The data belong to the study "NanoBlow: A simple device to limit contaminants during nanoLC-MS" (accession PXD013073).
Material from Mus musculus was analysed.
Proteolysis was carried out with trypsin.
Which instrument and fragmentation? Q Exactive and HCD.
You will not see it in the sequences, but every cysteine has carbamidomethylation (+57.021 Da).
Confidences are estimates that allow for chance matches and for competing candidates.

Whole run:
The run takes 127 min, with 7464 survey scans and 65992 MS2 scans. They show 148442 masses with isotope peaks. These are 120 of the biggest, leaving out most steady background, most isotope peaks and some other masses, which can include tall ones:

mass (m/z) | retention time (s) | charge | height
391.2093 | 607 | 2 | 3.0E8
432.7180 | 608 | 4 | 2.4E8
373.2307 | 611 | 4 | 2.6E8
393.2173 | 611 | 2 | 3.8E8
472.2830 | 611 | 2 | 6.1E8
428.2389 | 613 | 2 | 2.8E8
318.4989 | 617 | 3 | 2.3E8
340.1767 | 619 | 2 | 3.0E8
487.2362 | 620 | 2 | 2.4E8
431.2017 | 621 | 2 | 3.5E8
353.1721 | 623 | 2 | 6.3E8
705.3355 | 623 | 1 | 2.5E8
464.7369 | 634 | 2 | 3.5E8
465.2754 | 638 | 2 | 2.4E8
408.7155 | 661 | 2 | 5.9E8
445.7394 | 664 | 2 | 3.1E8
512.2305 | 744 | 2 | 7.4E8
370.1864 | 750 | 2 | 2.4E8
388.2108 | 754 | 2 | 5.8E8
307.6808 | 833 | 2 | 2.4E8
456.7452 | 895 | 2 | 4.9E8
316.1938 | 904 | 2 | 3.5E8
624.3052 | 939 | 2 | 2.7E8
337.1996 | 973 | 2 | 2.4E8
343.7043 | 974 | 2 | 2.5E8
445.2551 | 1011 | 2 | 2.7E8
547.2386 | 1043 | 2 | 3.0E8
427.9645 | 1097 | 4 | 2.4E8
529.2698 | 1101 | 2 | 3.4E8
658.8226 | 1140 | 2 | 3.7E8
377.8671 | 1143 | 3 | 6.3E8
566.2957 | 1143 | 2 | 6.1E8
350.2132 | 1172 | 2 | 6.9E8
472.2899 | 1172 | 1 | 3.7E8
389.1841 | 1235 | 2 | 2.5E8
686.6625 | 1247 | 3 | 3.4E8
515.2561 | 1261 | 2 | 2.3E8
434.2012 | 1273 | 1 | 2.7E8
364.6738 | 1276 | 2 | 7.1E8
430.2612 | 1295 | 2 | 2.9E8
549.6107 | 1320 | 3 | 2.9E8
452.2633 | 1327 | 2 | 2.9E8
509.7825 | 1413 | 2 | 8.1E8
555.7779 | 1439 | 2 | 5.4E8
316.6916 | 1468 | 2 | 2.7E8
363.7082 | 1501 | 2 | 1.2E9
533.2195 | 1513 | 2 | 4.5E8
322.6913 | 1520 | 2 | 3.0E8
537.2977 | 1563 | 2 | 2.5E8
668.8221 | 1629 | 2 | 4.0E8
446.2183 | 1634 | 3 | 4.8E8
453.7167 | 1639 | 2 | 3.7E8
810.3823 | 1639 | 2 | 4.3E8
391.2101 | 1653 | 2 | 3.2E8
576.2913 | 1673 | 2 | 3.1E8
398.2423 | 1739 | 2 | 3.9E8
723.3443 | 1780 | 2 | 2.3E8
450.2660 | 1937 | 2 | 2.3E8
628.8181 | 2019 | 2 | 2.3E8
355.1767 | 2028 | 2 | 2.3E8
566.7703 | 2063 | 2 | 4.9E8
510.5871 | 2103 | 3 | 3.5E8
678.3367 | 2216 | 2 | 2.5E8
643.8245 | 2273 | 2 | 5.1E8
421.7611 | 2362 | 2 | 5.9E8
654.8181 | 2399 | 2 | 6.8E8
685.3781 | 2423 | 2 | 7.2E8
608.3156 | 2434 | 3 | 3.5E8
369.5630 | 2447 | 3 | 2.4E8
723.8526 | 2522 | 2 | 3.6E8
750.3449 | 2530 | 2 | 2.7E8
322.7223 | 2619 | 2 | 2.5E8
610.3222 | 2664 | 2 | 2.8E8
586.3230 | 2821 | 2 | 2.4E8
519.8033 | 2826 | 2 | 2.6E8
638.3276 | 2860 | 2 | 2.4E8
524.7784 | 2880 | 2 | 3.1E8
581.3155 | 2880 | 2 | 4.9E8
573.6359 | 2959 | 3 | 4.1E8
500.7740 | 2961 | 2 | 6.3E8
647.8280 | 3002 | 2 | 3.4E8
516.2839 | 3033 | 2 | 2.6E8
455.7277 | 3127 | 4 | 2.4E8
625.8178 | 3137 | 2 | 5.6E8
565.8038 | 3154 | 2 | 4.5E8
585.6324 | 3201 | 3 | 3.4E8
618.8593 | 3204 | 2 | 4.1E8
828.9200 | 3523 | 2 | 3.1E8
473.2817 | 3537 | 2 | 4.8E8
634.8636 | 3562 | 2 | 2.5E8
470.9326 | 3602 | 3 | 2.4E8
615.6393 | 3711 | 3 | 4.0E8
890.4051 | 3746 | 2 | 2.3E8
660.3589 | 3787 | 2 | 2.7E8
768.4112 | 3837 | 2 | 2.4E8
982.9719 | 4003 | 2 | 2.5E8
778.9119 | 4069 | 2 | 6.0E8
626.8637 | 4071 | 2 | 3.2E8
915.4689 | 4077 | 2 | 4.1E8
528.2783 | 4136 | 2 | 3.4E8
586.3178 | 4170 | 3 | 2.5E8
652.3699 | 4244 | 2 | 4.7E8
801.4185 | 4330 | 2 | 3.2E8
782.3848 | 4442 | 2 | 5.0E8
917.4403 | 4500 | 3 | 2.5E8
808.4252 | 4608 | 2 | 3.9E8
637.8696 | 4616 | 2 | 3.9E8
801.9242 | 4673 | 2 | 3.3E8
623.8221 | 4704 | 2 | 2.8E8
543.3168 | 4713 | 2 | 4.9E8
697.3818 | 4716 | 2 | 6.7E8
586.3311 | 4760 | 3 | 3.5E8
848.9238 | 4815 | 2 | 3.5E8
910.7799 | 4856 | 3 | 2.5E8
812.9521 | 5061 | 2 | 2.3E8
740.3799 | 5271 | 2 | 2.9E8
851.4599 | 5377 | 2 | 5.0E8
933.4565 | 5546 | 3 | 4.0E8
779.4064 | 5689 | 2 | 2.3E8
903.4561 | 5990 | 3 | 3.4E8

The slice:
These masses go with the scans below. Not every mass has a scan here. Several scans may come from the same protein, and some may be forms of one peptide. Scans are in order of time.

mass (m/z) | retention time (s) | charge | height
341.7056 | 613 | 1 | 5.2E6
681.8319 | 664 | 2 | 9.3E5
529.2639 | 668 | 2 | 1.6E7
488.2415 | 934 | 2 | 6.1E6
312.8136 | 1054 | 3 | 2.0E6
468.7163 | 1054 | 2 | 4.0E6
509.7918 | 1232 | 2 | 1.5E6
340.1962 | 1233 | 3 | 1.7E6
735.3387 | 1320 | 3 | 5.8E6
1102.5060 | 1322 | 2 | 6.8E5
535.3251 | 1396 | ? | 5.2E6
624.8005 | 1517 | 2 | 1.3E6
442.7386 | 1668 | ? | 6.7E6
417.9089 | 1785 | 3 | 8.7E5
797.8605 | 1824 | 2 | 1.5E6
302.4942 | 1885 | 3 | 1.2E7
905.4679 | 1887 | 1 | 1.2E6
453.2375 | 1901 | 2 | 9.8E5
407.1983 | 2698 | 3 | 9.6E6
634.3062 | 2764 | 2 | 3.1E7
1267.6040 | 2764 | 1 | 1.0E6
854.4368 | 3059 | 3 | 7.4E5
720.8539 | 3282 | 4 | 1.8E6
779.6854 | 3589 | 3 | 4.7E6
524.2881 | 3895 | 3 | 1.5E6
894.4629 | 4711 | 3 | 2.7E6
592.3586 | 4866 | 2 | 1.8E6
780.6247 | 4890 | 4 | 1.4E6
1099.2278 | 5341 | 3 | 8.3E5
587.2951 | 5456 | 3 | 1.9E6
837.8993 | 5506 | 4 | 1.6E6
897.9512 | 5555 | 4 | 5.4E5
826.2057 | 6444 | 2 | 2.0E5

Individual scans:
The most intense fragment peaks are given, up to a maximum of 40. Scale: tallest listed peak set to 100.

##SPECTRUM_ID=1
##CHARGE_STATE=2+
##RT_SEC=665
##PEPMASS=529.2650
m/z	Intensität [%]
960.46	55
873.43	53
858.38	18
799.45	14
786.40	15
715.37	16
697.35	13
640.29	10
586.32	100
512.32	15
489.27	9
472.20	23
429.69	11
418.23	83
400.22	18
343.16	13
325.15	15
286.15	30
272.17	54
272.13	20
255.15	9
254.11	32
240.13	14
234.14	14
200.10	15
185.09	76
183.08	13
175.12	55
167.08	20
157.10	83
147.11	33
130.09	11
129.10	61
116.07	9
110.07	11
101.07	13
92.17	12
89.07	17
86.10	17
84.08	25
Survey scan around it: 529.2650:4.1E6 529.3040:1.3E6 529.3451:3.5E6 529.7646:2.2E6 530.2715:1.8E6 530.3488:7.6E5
Identified fragments: y1 +K = 147.11 | y2 +S = 234.14 | y4 +PS = 418.23 | y5 +A = 489.27 | y6 +P = 586.32 | y7 +E = 715.37 | y8 +A = 786.40 | y9 +S = 873.43 | y10 +S = 960.46 | b2 +PS = 185.09 | b3 +S = 272.13 | b4 +A = 343.16 | b5 +E = 472.20 | b7 +PA = 640.29 | y1-H2O = 129.10 | y1-NH3 = 130.09 | y4-H2O = 400.22 | y7-H2O = 697.35 | b2-H2O = 167.08 | b3-H2O = 254.11 | b4-H2O = 325.15 | a2 = 157.10 | imm(K-NH3) = 84.08
Top hit: PSSAEPAPSSK (0.99)

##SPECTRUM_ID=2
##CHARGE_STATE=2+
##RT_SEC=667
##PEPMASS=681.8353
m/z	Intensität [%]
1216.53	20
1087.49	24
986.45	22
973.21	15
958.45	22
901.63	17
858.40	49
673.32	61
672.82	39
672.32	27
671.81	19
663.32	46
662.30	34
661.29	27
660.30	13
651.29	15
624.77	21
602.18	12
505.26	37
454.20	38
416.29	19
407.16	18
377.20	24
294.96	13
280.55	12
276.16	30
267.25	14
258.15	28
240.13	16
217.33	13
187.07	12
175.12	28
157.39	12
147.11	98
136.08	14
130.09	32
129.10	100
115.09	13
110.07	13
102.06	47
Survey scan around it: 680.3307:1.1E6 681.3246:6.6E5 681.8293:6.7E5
Identified fragments: y1 +K = 147.11 | y2 +E = 276.16 | y3 +T = 377.20 | y5 +GA = 505.26 | b7 = 858.40 | b9 +GA = 986.45 | b10 +T = 1087.49 | b11 +E = 1216.53 | y1-H2O = 129.10 | y1-NH3 = 130.09 | y2-H2O = 258.15 | y9-H2O = 958.45 | precursor-H2O++ = 672.82 | precursor-NH3++ = 673.32 | imm(E) = 102.06
Top hit: TREEQVDGATEK (0.90)

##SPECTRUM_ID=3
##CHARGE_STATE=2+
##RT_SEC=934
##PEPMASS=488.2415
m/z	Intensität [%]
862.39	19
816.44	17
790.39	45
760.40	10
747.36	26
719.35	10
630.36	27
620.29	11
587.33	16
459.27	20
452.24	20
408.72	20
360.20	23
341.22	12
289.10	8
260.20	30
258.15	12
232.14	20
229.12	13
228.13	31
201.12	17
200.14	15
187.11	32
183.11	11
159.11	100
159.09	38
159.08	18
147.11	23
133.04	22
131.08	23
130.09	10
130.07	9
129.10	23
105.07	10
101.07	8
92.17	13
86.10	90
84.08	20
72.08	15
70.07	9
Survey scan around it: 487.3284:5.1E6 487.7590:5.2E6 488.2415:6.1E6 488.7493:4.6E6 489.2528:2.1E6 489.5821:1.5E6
Identified fragments: y2 +GR = 232.14 | y3 +Q = 360.20 | y4 +V = 459.27 | y5 +Q = 587.33 | y6 +C = 747.36 | y7 +D = 862.39 | b2 +LD = 229.12 | a2 = 201.12 | imm(V) = 72.08 | imm(L/I) = 86.10 | imm(Q) = 101.07 | imm(C(cam)) = 133.04
Top hit: LDCQVQGR (0.99)

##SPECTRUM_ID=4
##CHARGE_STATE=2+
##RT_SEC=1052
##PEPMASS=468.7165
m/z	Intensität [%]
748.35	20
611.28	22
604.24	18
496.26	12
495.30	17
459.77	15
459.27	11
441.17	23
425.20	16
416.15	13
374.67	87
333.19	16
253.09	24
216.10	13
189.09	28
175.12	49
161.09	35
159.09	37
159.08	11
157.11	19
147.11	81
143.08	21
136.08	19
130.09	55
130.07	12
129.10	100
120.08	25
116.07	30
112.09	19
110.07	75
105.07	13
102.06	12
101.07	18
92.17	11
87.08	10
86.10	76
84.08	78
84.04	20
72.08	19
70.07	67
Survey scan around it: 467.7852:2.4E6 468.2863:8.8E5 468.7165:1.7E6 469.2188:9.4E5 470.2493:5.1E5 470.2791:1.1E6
Identified fragments: y1 +K = 147.11 | y2 +W = 333.19 | y3 +Y = 496.26 | y4 +D = 611.28 | y5 +H = 748.35 | y5++ = 374.67 | y6++ +T = 425.20 | b2 +ST = 189.09 | b4 +HD = 441.17 | b5 +Y = 604.24 | y1-H2O = 129.10 | y1-NH3 = 130.09 | a2 = 161.09 | int. HD = 253.09 | int. HDY = 416.15 | imm(K-NH3) = 84.08 | imm(H) = 110.07 | imm(Y) = 136.08 | imm(W) = 159.09
Top hit: STHDYWK (0.99)

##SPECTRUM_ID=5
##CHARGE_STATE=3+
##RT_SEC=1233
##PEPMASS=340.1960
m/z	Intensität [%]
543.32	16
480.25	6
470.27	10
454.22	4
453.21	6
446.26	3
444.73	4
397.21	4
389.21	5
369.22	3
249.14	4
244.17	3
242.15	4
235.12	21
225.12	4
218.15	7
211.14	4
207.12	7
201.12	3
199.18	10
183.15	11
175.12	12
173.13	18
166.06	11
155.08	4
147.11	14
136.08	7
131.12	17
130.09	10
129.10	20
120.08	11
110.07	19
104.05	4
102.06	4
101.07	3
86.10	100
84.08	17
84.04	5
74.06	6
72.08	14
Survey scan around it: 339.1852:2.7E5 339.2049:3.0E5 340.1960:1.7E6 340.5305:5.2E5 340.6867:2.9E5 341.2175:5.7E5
Identified fragments: y1 +K = 147.11 | y1++ = 74.06 | y4 +GLE = 446.26 | y5 +P = 543.32 | y7++ +PH = 389.21 | b2 +LQ = 242.15 | y1-H2O = 129.10 | y1-NH3 = 130.09 | y8-NH3++ = 444.73 | b2-NH3 = 225.12 | int. PG = 155.08 | int. PH-CO = 207.12 | int. PH = 235.12 | int. PGLE = 397.21 | imm(E-H2O) = 84.04 | imm(K-NH3) = 84.08 | imm(L/I) = 86.10 | imm(Q) = 101.07 | imm(E) = 102.06 | imm(H) = 110.07
Top hit: LQPHPGLEK (0.99)

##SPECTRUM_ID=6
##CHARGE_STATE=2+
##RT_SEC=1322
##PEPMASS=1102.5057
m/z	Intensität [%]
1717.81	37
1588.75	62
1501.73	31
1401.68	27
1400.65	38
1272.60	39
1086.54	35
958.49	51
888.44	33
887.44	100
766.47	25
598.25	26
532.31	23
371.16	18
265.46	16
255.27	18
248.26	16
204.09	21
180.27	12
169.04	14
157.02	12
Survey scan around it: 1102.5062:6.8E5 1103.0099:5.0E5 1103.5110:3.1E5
Identified fragments: y5 = 532.31 | y8 +PEE = 887.44 | y9 +A = 958.49 | y11 +GA = 1086.54 | y13 +AD = 1272.60 | y15 +GA = 1400.65 | y16 +T = 1501.73 | y17 +S = 1588.75 | y18 +E = 1717.81 | b7-H2O = 598.25
Top hit: AGEASAESTGAADGAAPEEGEAKK (0.90)

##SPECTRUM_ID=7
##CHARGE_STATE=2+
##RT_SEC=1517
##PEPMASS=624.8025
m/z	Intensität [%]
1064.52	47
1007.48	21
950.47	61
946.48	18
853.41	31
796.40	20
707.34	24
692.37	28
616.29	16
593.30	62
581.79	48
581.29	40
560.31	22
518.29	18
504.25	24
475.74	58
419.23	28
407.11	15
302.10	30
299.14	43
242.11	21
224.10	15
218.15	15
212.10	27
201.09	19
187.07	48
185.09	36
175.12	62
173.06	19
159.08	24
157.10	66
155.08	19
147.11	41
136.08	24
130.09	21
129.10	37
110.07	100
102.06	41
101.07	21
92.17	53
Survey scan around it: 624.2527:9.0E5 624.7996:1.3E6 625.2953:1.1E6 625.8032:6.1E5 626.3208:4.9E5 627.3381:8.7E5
Identified fragments: y1 +R = 175.12 | y8 = 796.40 | y9 +G = 853.41 | y10 +P = 950.47 | y10++ = 475.74 | y11 +G = 1007.48 | y11++ = 504.25 | y12 +G = 1064.52 | y13++ +P = 581.29 | b2 +SP = 185.09 | b3 +G = 242.11 | b4 +G = 299.14 | y5-H2O = 593.30 | b3-H2O = 224.10 | a2 = 157.10 | precursor-NH3++ = 616.29 | int. PG = 155.08 | int. AS = 159.08 | int. PGG = 212.10 | imm(Y) = 136.08 | y13++ isotope = 581.79
Top hit: SPGGPGGGASYSVR (0.99)

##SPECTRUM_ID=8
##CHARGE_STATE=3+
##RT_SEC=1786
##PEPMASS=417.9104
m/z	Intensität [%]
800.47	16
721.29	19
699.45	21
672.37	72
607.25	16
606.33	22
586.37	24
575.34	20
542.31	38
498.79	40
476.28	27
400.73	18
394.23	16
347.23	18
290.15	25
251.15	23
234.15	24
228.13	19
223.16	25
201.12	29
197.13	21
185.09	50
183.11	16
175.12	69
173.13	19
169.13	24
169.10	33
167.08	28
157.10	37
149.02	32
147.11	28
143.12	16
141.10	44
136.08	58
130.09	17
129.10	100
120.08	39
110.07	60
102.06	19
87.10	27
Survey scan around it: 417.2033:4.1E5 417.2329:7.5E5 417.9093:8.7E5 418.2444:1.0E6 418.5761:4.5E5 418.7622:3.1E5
Identified fragments: y1 +R = 175.12 | y6 = 672.37 | y7 +K = 800.47 | y7++ = 400.73 | y9++ +PV = 498.79 | y10++ +S = 542.31 | y11+++ +P = 394.23 | b2 +AP = 169.10 | a2 = 141.10 | a3 = 228.13 | imm(E) = 102.06
Top hit: APSPVKPASLER (0.90)

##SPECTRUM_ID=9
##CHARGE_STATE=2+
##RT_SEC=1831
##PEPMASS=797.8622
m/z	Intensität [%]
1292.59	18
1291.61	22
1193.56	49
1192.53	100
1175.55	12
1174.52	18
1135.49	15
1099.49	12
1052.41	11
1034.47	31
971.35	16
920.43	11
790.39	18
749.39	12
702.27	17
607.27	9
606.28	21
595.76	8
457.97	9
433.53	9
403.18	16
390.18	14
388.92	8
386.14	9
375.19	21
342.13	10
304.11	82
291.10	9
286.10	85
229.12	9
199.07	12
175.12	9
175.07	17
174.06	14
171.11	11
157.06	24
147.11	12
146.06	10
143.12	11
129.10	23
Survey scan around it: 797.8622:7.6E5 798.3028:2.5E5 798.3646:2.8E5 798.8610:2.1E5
Identified fragments: y1 +K = 147.11 | y5 = 606.28 | y7 +AL = 790.39 | y9 +DE = 1034.47 | y11 +GT = 1192.53 | y12 +V = 1291.61 | b2 +SS = 175.07 | b3 +E = 304.11 | b4 +V = 403.18 | y1-H2O = 129.10 | y11-H2O = 1174.52 | b2-H2O = 157.06 | b3-H2O = 286.10 | a4 = 375.19 | int. EV = 229.12
Top hit: SSEVGTDEALDDTQK (0.99)

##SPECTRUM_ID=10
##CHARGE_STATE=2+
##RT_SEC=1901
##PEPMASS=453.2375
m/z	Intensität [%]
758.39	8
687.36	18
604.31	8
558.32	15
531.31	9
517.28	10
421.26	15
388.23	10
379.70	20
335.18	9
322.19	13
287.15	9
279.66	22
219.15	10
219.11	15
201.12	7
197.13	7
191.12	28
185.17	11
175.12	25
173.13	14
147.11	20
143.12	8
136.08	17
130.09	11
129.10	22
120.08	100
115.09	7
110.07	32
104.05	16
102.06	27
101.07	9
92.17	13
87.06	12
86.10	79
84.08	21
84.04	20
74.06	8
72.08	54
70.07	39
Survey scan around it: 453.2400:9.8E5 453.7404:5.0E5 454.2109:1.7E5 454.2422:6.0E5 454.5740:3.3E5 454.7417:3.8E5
Identified fragments: y1 +R = 175.12 | y2 +F = 322.19 | y3 +V = 421.26 | y4 +H = 558.32 | y4++ = 279.66 | y5 +E = 687.36 | y6 +A = 758.39 | y6++ = 379.70 | b2 +FA = 219.11 | y5-H2O++ = 335.18 | a2 = 191.12 | imm(V) = 72.08 | imm(E-H2O) = 84.04 | imm(E) = 102.06 | imm(H) = 110.07 | imm(F) = 120.08
Top hit: FAEHVFR (0.99)

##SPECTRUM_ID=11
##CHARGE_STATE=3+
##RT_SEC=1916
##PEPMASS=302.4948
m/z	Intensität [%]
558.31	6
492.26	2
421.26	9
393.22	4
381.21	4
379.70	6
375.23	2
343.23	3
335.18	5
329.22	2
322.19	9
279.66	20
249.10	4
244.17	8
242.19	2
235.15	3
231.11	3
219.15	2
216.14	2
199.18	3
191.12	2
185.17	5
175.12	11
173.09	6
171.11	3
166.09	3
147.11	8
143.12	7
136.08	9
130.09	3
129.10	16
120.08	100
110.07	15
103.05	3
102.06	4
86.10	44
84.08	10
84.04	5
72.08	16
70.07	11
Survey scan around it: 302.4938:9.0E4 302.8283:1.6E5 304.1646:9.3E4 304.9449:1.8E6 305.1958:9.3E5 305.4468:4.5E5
The same neutral mass as scan 10, at another charge and at about the same time. The peaks in common include scan 10's y1, y2, y3, y4, y4++ and y6++.
Identified fragments: y1 +R = 175.12 | y2 +F = 322.19 | y3 +V = 421.26 | y4 +H = 558.31 | y4++ = 279.66 | y6++ +AE = 379.70 | y5-H2O++ = 335.18 | a2 = 191.12 | imm(V) = 72.08 | imm(E-H2O) = 84.04 | imm(E) = 102.06 | imm(H) = 110.07 | imm(F) = 120.08
Top hit: FAEHVFR (0.99)

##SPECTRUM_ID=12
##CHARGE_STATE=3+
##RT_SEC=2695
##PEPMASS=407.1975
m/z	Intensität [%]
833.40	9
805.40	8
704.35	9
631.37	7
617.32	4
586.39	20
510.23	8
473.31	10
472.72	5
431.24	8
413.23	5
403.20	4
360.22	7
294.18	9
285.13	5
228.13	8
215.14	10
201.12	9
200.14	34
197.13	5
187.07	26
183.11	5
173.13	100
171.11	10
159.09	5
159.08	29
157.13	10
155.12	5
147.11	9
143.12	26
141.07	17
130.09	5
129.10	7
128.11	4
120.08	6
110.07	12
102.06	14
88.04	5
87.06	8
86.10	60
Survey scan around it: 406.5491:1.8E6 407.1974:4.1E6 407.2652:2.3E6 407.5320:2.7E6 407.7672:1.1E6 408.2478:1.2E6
Identified fragments: y1 +K = 147.11 | y2 +F = 294.18 | y3 +H = 431.24 | y4 +W = 617.32 | y5 +S = 704.35 | y6 +E = 833.40 | y8++ +GE = 510.23 | b2 +SL = 201.12 | y1-H2O = 129.10 | y1-NH3 = 130.09 | y7-H2O++ = 472.72 | b2-H2O = 183.11 | a2 = 173.13 | int. LG-CO = 143.12 | int. GE-CO = 159.08 | int. LG = 171.11 | int. GE = 187.07 | int. HF = 285.13 | imm(L/I) = 86.10 | imm(E) = 102.06 | imm(H) = 110.07 | imm(F) = 120.08 | imm(W) = 159.09
Top hit: SLGEESWHFK (0.99)

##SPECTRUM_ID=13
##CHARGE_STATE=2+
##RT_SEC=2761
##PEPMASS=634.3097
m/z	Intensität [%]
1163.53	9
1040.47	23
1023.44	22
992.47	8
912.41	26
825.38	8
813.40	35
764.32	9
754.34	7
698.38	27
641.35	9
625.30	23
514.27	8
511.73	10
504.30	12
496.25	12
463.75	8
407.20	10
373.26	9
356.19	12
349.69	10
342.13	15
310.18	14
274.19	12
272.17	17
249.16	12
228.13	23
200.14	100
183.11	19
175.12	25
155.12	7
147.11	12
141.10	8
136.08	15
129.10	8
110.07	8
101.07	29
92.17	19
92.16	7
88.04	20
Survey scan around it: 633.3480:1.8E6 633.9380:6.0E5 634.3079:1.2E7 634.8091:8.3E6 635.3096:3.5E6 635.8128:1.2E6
Identified fragments: y1 +K = 147.11 | y2 +Y = 310.18 | y3 +W = 496.25 | y4 +E = 625.30 | y5 +E = 754.34 | y6 +A = 825.38 | y7 +S = 912.41 | y8 +Q = 1040.47 | b2 +NL = 228.13 | b3 +Q = 356.19 | y1-H2O = 129.10 | y8-NH3 = 1023.44 | y8-H2O++ = 511.73 | a2 = 200.14 | imm(Q) = 101.07 | imm(Y) = 136.08
Top hit: NLQSAEEWYK (0.90)

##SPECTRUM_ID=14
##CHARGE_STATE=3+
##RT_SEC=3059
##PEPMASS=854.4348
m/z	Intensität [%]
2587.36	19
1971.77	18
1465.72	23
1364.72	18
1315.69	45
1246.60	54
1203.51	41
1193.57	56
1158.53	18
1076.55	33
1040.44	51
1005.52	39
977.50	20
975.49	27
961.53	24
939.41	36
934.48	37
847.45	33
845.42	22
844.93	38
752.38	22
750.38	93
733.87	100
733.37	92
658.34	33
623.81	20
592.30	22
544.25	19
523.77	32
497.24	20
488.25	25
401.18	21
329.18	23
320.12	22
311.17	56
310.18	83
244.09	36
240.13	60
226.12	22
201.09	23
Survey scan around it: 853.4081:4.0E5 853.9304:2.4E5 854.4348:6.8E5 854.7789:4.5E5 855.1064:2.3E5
Identified fragments: y8 = 847.45 | y9 +S = 934.48 | y10 +A = 1005.52 | y11 +A = 1076.55 | y14 +PAA = 1315.69 | y14++ = 658.34 | b3 +APA = 240.13 | b4 +A = 311.17 | b9 = 750.38 | b11 +PQ = 975.49 | b14 +AEA = 1246.60 | b13-NH3 = 1158.53 | int. PQAEA = 497.24
Top hit: APAAPAAAEPQAEAPAAAASSEQSVAVK (0.90)

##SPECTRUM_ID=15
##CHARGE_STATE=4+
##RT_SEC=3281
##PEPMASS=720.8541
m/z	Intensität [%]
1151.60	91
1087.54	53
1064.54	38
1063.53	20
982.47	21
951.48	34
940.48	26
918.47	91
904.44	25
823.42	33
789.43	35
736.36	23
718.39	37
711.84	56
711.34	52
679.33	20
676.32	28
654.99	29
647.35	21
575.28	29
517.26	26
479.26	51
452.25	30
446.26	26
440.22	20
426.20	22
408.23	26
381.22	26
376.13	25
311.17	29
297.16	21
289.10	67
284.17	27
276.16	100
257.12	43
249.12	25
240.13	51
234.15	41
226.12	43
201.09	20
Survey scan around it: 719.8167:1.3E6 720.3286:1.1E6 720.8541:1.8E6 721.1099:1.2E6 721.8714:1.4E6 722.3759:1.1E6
Identified fragments: y2 +KE = 276.16 | y4 +AV = 446.26 | y10 = 1063.53 | b3 +APA = 240.13 | b5 +PA = 408.23 | b6 +A = 479.26 | b8 +PA = 647.35 | b9 +A = 718.39 | b10 +A = 789.43 | b11 +E = 918.47 | int. PQA = 297.16 | int. APAA = 311.17 | int. AEPQ = 426.20 | int. PAAAE = 440.22
Top hit: APAPAAPAAAEPQAEAPAAAASSEQSVAVKE plus a sodium ion in place of a proton (+21.982 Da), site not determined (0.40)

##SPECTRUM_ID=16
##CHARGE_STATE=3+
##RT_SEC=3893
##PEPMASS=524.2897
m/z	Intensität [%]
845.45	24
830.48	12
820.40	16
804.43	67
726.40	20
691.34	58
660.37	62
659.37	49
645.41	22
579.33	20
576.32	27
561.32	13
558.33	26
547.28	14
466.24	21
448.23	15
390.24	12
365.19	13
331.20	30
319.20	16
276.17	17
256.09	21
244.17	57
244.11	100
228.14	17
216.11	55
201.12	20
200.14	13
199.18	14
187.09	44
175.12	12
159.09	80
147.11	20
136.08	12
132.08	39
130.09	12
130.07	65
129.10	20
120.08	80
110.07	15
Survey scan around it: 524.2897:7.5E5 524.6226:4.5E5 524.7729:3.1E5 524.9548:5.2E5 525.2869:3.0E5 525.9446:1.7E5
Identified fragments: y1 +K = 147.11 | y2 +P = 244.17 | y3 +S = 331.20 | y5 +NL = 558.33 | y6 +T = 659.37 | y7 +W = 845.45 | b2 +IN = 228.14 | b3 +H = 365.19 | b4 +T = 466.24 | b5 +I = 579.33 | b6 +F = 726.40 | y1-H2O = 129.10 | y1-NH3 = 130.09 | b4-H2O = 448.23 | b5-H2O = 561.32 | a2 = 200.14 | int. LS = 201.12 | imm(H) = 110.07 | imm(F) = 120.08 | imm(W) = 159.09
Top hit: INHTIFWTNLSPK (0.99)

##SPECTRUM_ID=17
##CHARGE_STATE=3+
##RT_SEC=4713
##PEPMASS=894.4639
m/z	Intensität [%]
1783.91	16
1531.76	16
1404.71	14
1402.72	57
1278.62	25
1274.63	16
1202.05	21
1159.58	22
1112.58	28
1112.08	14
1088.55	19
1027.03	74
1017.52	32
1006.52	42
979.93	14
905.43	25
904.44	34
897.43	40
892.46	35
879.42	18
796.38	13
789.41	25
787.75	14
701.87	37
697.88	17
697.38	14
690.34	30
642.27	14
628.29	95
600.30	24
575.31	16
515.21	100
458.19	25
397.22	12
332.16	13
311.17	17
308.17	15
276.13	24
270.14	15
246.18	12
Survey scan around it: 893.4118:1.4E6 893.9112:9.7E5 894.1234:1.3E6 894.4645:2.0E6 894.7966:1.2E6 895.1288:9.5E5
Identified fragments: no ion series assigned
Top hit: none found

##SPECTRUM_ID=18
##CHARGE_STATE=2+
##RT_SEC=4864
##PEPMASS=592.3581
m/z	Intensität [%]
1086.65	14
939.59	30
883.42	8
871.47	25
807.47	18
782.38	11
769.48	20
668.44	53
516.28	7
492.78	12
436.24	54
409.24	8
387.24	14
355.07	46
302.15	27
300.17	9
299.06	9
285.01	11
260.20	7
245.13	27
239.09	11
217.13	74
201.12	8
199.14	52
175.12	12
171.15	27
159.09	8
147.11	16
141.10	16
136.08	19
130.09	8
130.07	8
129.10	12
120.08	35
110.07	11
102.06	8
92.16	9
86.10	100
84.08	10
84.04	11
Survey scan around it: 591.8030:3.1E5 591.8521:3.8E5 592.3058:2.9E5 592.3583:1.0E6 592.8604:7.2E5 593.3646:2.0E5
Identified fragments: y1 +K = 147.11 | y2 +L = 260.20 | y6 = 668.44 | y7 +T = 769.48 | y9 +GL = 939.59 | y10 +F = 1086.65 | b2 +PF = 245.13 | b3 +G = 302.15 | b5 +LT = 516.28 | y1-H2O = 129.10 | y1-NH3 = 130.09 | a2 = 217.13 | int. LTPP = 409.24 | imm(K-NH3) = 84.08 | imm(L/I) = 86.10 | imm(F) = 120.08
Top hit: PFGLTPPTILK (0.99)

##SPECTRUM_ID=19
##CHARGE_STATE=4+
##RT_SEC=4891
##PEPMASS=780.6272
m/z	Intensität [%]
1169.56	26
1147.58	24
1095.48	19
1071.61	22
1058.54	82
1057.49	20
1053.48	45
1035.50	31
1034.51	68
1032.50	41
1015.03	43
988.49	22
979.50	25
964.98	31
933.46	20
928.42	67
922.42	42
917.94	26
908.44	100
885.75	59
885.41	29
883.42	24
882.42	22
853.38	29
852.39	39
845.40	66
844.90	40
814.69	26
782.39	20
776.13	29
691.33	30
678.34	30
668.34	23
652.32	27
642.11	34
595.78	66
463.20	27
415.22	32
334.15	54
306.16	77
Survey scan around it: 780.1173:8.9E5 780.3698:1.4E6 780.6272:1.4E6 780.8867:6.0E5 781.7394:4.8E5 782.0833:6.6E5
Identified fragments: y6 = 691.33 | y8 +EL = 933.46 | y9 +T = 1034.51 | y10 +L = 1147.58 | y12++ +AH = 678.34 | y16++ = 908.44 | y17++ +L = 964.98 | b7 = 853.38 | b9 +SL = 1053.48 | b10++ +H = 595.78 | b11++ +L = 652.32 | b15++ = 882.42 | b16++ +A = 917.94 | b9-H2O = 1035.50 | precursor-NH3++++ = 776.13
Top hit: KM[Oxidation]DEYVASLHLPTFDAHLTELTDEQAK selected as M+1 (0.45)

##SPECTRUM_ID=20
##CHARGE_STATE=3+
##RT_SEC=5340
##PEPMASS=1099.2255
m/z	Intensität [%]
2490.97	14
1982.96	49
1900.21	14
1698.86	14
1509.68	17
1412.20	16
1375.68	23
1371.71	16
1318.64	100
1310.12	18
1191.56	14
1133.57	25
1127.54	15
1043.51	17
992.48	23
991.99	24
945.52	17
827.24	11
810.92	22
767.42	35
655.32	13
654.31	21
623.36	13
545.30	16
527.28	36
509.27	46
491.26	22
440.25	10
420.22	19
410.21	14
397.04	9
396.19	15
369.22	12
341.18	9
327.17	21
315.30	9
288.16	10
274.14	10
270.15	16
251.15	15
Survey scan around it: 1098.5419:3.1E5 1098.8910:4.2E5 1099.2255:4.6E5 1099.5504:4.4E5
Identified fragments: y4 = 420.22 | y7 +PLH = 767.42 | y19 = 1982.96 | y19++ = 991.99 | y22++ +SPV = 1133.57 | y26++ = 1318.64 | b3 +SIS = 288.16 | b6 +VSA = 545.30 | y26-NH3++ = 1310.12 | b3-H2O = 270.15 | b4-H2O = 369.22 | b6-H2O = 527.28 | int. LH = 251.15 | int. SVS = 274.14
Top hit: SISVSALPASDSPVPGLSEGLSDSCIPLHTSGR selected as M+2 (0.90)

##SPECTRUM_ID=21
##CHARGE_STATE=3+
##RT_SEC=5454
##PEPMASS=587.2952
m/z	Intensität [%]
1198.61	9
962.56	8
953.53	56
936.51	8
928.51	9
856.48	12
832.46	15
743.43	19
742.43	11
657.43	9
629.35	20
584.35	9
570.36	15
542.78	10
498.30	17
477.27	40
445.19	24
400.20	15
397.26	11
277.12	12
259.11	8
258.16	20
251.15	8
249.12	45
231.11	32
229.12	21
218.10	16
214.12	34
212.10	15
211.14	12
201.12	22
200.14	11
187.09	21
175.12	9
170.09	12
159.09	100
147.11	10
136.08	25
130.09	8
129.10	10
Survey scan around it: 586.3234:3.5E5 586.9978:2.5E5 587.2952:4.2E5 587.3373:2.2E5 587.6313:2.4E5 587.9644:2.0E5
Identified fragments: y1 +K = 147.11 | y3 +HL = 397.26 | y4 +T = 498.30 | y5 +M = 629.35 | y6 +L = 742.43 | y7 +N = 856.48 | y8 +P = 953.53 | y8++ = 477.27 | y9++ +M = 542.78 | y10 +N = 1198.61 | b2 +EF = 277.12 | y1-H2O = 129.10 | y1-NH3 = 130.09 | y8-NH3 = 936.51 | b2-H2O = 259.11 | b3-H2O = 445.19 | a2 = 249.12 | int. PN = 212.10 | int. VN = 214.12 | int. HL = 251.15 | int. WVN = 400.20 | imm(W) = 159.09
Top hit: EFWVNMPNLMTHLK (0.99)

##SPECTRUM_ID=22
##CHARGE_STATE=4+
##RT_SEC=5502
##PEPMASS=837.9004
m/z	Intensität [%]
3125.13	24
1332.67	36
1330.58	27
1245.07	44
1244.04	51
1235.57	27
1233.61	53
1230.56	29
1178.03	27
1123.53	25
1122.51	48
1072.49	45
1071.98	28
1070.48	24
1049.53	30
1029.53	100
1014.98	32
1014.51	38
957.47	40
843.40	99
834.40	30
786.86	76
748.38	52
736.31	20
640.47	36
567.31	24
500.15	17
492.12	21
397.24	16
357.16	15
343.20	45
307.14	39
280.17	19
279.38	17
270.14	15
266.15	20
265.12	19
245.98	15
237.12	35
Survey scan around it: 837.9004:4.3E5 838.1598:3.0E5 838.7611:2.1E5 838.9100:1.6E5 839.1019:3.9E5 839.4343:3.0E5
Identified fragments: y2 +CK = 307.14 | y5 +HYE = 736.31 | y10 = 1330.58 | y12++ +IE = 786.86 | y13++ +I = 843.40 | y17++ = 1071.98 | y18++ +T = 1122.51 | b7 = 748.38 | y13-H2O++ = 834.40 | y19-NH3++ = 1178.03 | b3-H2O = 270.14 | b6-H2O = 567.31 | b22-NH3++ = 1233.61 | int. TY-CO = 237.12 | int. TY = 265.12 | y17++ isotope = 1072.49
Top hit: LSSPVTYIDQTDDNIIIETLNHEHYECK selected as M+1 (0.60); LSSPVTYIDQTDDN[Deamidated]IIIETLNHEHYECK (0.20); LSSPVTYIDQ[Deamidated]TDDNIIIETLNHEHYECK (0.05)

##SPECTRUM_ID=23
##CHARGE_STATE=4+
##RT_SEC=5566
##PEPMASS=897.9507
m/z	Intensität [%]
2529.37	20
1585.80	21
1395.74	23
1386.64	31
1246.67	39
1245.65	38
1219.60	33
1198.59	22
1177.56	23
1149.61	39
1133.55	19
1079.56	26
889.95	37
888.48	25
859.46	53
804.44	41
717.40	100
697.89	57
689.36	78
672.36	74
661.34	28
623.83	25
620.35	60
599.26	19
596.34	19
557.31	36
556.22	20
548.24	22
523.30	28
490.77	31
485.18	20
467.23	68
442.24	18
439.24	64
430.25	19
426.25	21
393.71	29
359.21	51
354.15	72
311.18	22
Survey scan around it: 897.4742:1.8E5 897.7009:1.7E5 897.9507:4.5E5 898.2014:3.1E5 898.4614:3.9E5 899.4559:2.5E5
Identified fragments: y4 = 426.25 | y5 +P = 523.30 | y6 +P = 620.35 | y7 +P = 717.40 | y7++ = 359.21 | y8 +S = 804.44 | y11 +PTF = 1149.61 | y12 +P = 1246.67 | y12++ = 623.83 | y13++ +P = 672.36 | y23++ = 1219.60 | b9 = 859.46 | y8-H2O++ = 393.71 | int. PPPPPA = 557.31
Top hit: GIPPPPQTAPPPPPAPYYFDSGPPPTFSPPPPPGR selected as M+1 (0.90)

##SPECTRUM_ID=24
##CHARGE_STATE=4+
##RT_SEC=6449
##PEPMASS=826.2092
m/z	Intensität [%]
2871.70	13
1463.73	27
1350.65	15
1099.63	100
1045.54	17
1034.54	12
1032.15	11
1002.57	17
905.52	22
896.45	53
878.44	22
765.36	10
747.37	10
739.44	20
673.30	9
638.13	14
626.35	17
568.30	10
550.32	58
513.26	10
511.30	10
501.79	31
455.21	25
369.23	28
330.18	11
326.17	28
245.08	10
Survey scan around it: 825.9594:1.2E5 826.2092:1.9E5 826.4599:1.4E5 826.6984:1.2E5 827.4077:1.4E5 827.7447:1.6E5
Identified fragments: y5 = 511.30 | y9 = 905.52 | y10 +P = 1002.57 | y10++ = 501.79 | y11 +P = 1099.63 | y11++ = 550.32 | b9 = 896.45 | b13 = 1350.65 | b14 +L = 1463.73 | b8-H2O = 765.36 | b9-H2O = 878.44 | int. DE = 245.08 | int. PLD = 326.17 | int. PLDE = 455.21 | int. PSTVQ = 513.26 | int. PLDEL = 568.30 | int. PSTVQL = 626.35
Top hit: HGLSSVDSLPLDELPSTVQLLPPPTPVPAPAR selected as M+1 (0.50); HGLSSVDSLPLDELPSTVQ[Deamidated]LLPPPTPVPAPAR (0.10)
Deamidation and a 13C precursor both add about 1 Da.

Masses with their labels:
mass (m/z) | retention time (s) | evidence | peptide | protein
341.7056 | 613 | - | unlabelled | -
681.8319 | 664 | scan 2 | TREEQVDGATEK | Dst
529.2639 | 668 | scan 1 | PSSAEPAPSSK | Basp1
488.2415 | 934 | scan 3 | LDCQVQGR | L1cam
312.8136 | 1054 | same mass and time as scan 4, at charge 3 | STHDYWK | Ppa1
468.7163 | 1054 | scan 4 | STHDYWK | Ppa1
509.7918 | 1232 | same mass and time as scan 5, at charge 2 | LQPHPGLEK | Mlec
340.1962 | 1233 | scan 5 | LQPHPGLEK | Mlec
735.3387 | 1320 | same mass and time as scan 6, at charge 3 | AGEASAESTGAADGAAPEEGEAKK | Basp1
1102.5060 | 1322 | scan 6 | AGEASAESTGAADGAAPEEGEAKK | Basp1
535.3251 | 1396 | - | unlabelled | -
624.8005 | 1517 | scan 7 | SPGGPGGGASYSVR | Shank3
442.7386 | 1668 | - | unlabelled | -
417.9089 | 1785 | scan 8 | APSPVKPASLER | Shank3
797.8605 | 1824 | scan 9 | SSEVGTDEALDDTQK | Slk
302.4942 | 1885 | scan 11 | FAEHVFR | Hpca (or a close relative)
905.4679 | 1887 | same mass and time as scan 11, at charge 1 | FAEHVFR | Hpca (or a close relative)
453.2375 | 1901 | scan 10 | FAEHVFR | Hpca (or a close relative)
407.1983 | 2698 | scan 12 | SLGEESWHFK | Ncam1
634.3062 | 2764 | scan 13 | NLQSAEEWYK | Ina
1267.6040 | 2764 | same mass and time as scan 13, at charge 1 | NLQSAEEWYK | Ina
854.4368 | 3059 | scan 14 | APAAPAAAEPQAEAPAAAASSEQSVAVK | Basp1
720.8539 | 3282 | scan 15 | APAPAAPAAAEPQAEAPAAAASSEQSVAVKE with a sodium ion in place of a proton (+21.982 Da) (unlocalised) (only a guess) | Basp1, if the peptide is right
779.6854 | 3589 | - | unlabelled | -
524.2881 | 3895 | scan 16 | INHTIFWTNLSPK | Sod2
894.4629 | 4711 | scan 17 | unlabelled | -
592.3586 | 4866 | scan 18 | PFGLTPPTILK | Shank3
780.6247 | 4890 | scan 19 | KM[Oxidation]DEYVASLHLPTFDAHLTELTDEQAK selected as M+1 (only a guess) | Ahcyl2, if the peptide is right
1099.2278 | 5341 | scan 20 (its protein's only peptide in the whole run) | SISVSALPASDSPVPGLSEGLSDSCIPLHTSGR selected as M+2 | Ksr1 (rests on one peptide)
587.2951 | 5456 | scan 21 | EFWVNMPNLMTHLK | Sgip1
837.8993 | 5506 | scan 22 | LSSPVTYIDQTDDNIIIETLNHEHYECK selected as M+1 (modification uncertain) | Maoa
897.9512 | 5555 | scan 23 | GIPPPPQTAPPPPPAPYYFDSGPPPTFSPPPPPGR selected as M+1 | Shank3
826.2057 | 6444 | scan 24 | HGLSSVDSLPLDELPSTVQLLPPPTPVPAPAR selected as M+1 (uncertain) | Prrt3, if the peptide is right

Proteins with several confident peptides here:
- Scans 1, 6 and 14: 3 peptides of Brain acid soluble protein 1 (Basp1, Q91XV3). These scans cover residues 124-147, 171-181 and 198-225 of its 226 residues. Scan 15 may belong here too.
- Scans 7, 8, 18 and 23: 4 peptides of SH3 and multiple ankyrin repeat domains protein 3 (Shank3, Q4ACU6). These scans cover residues 811-845, 1551-1564, 1575-1586 and 1600-1610 of its 1730 residues.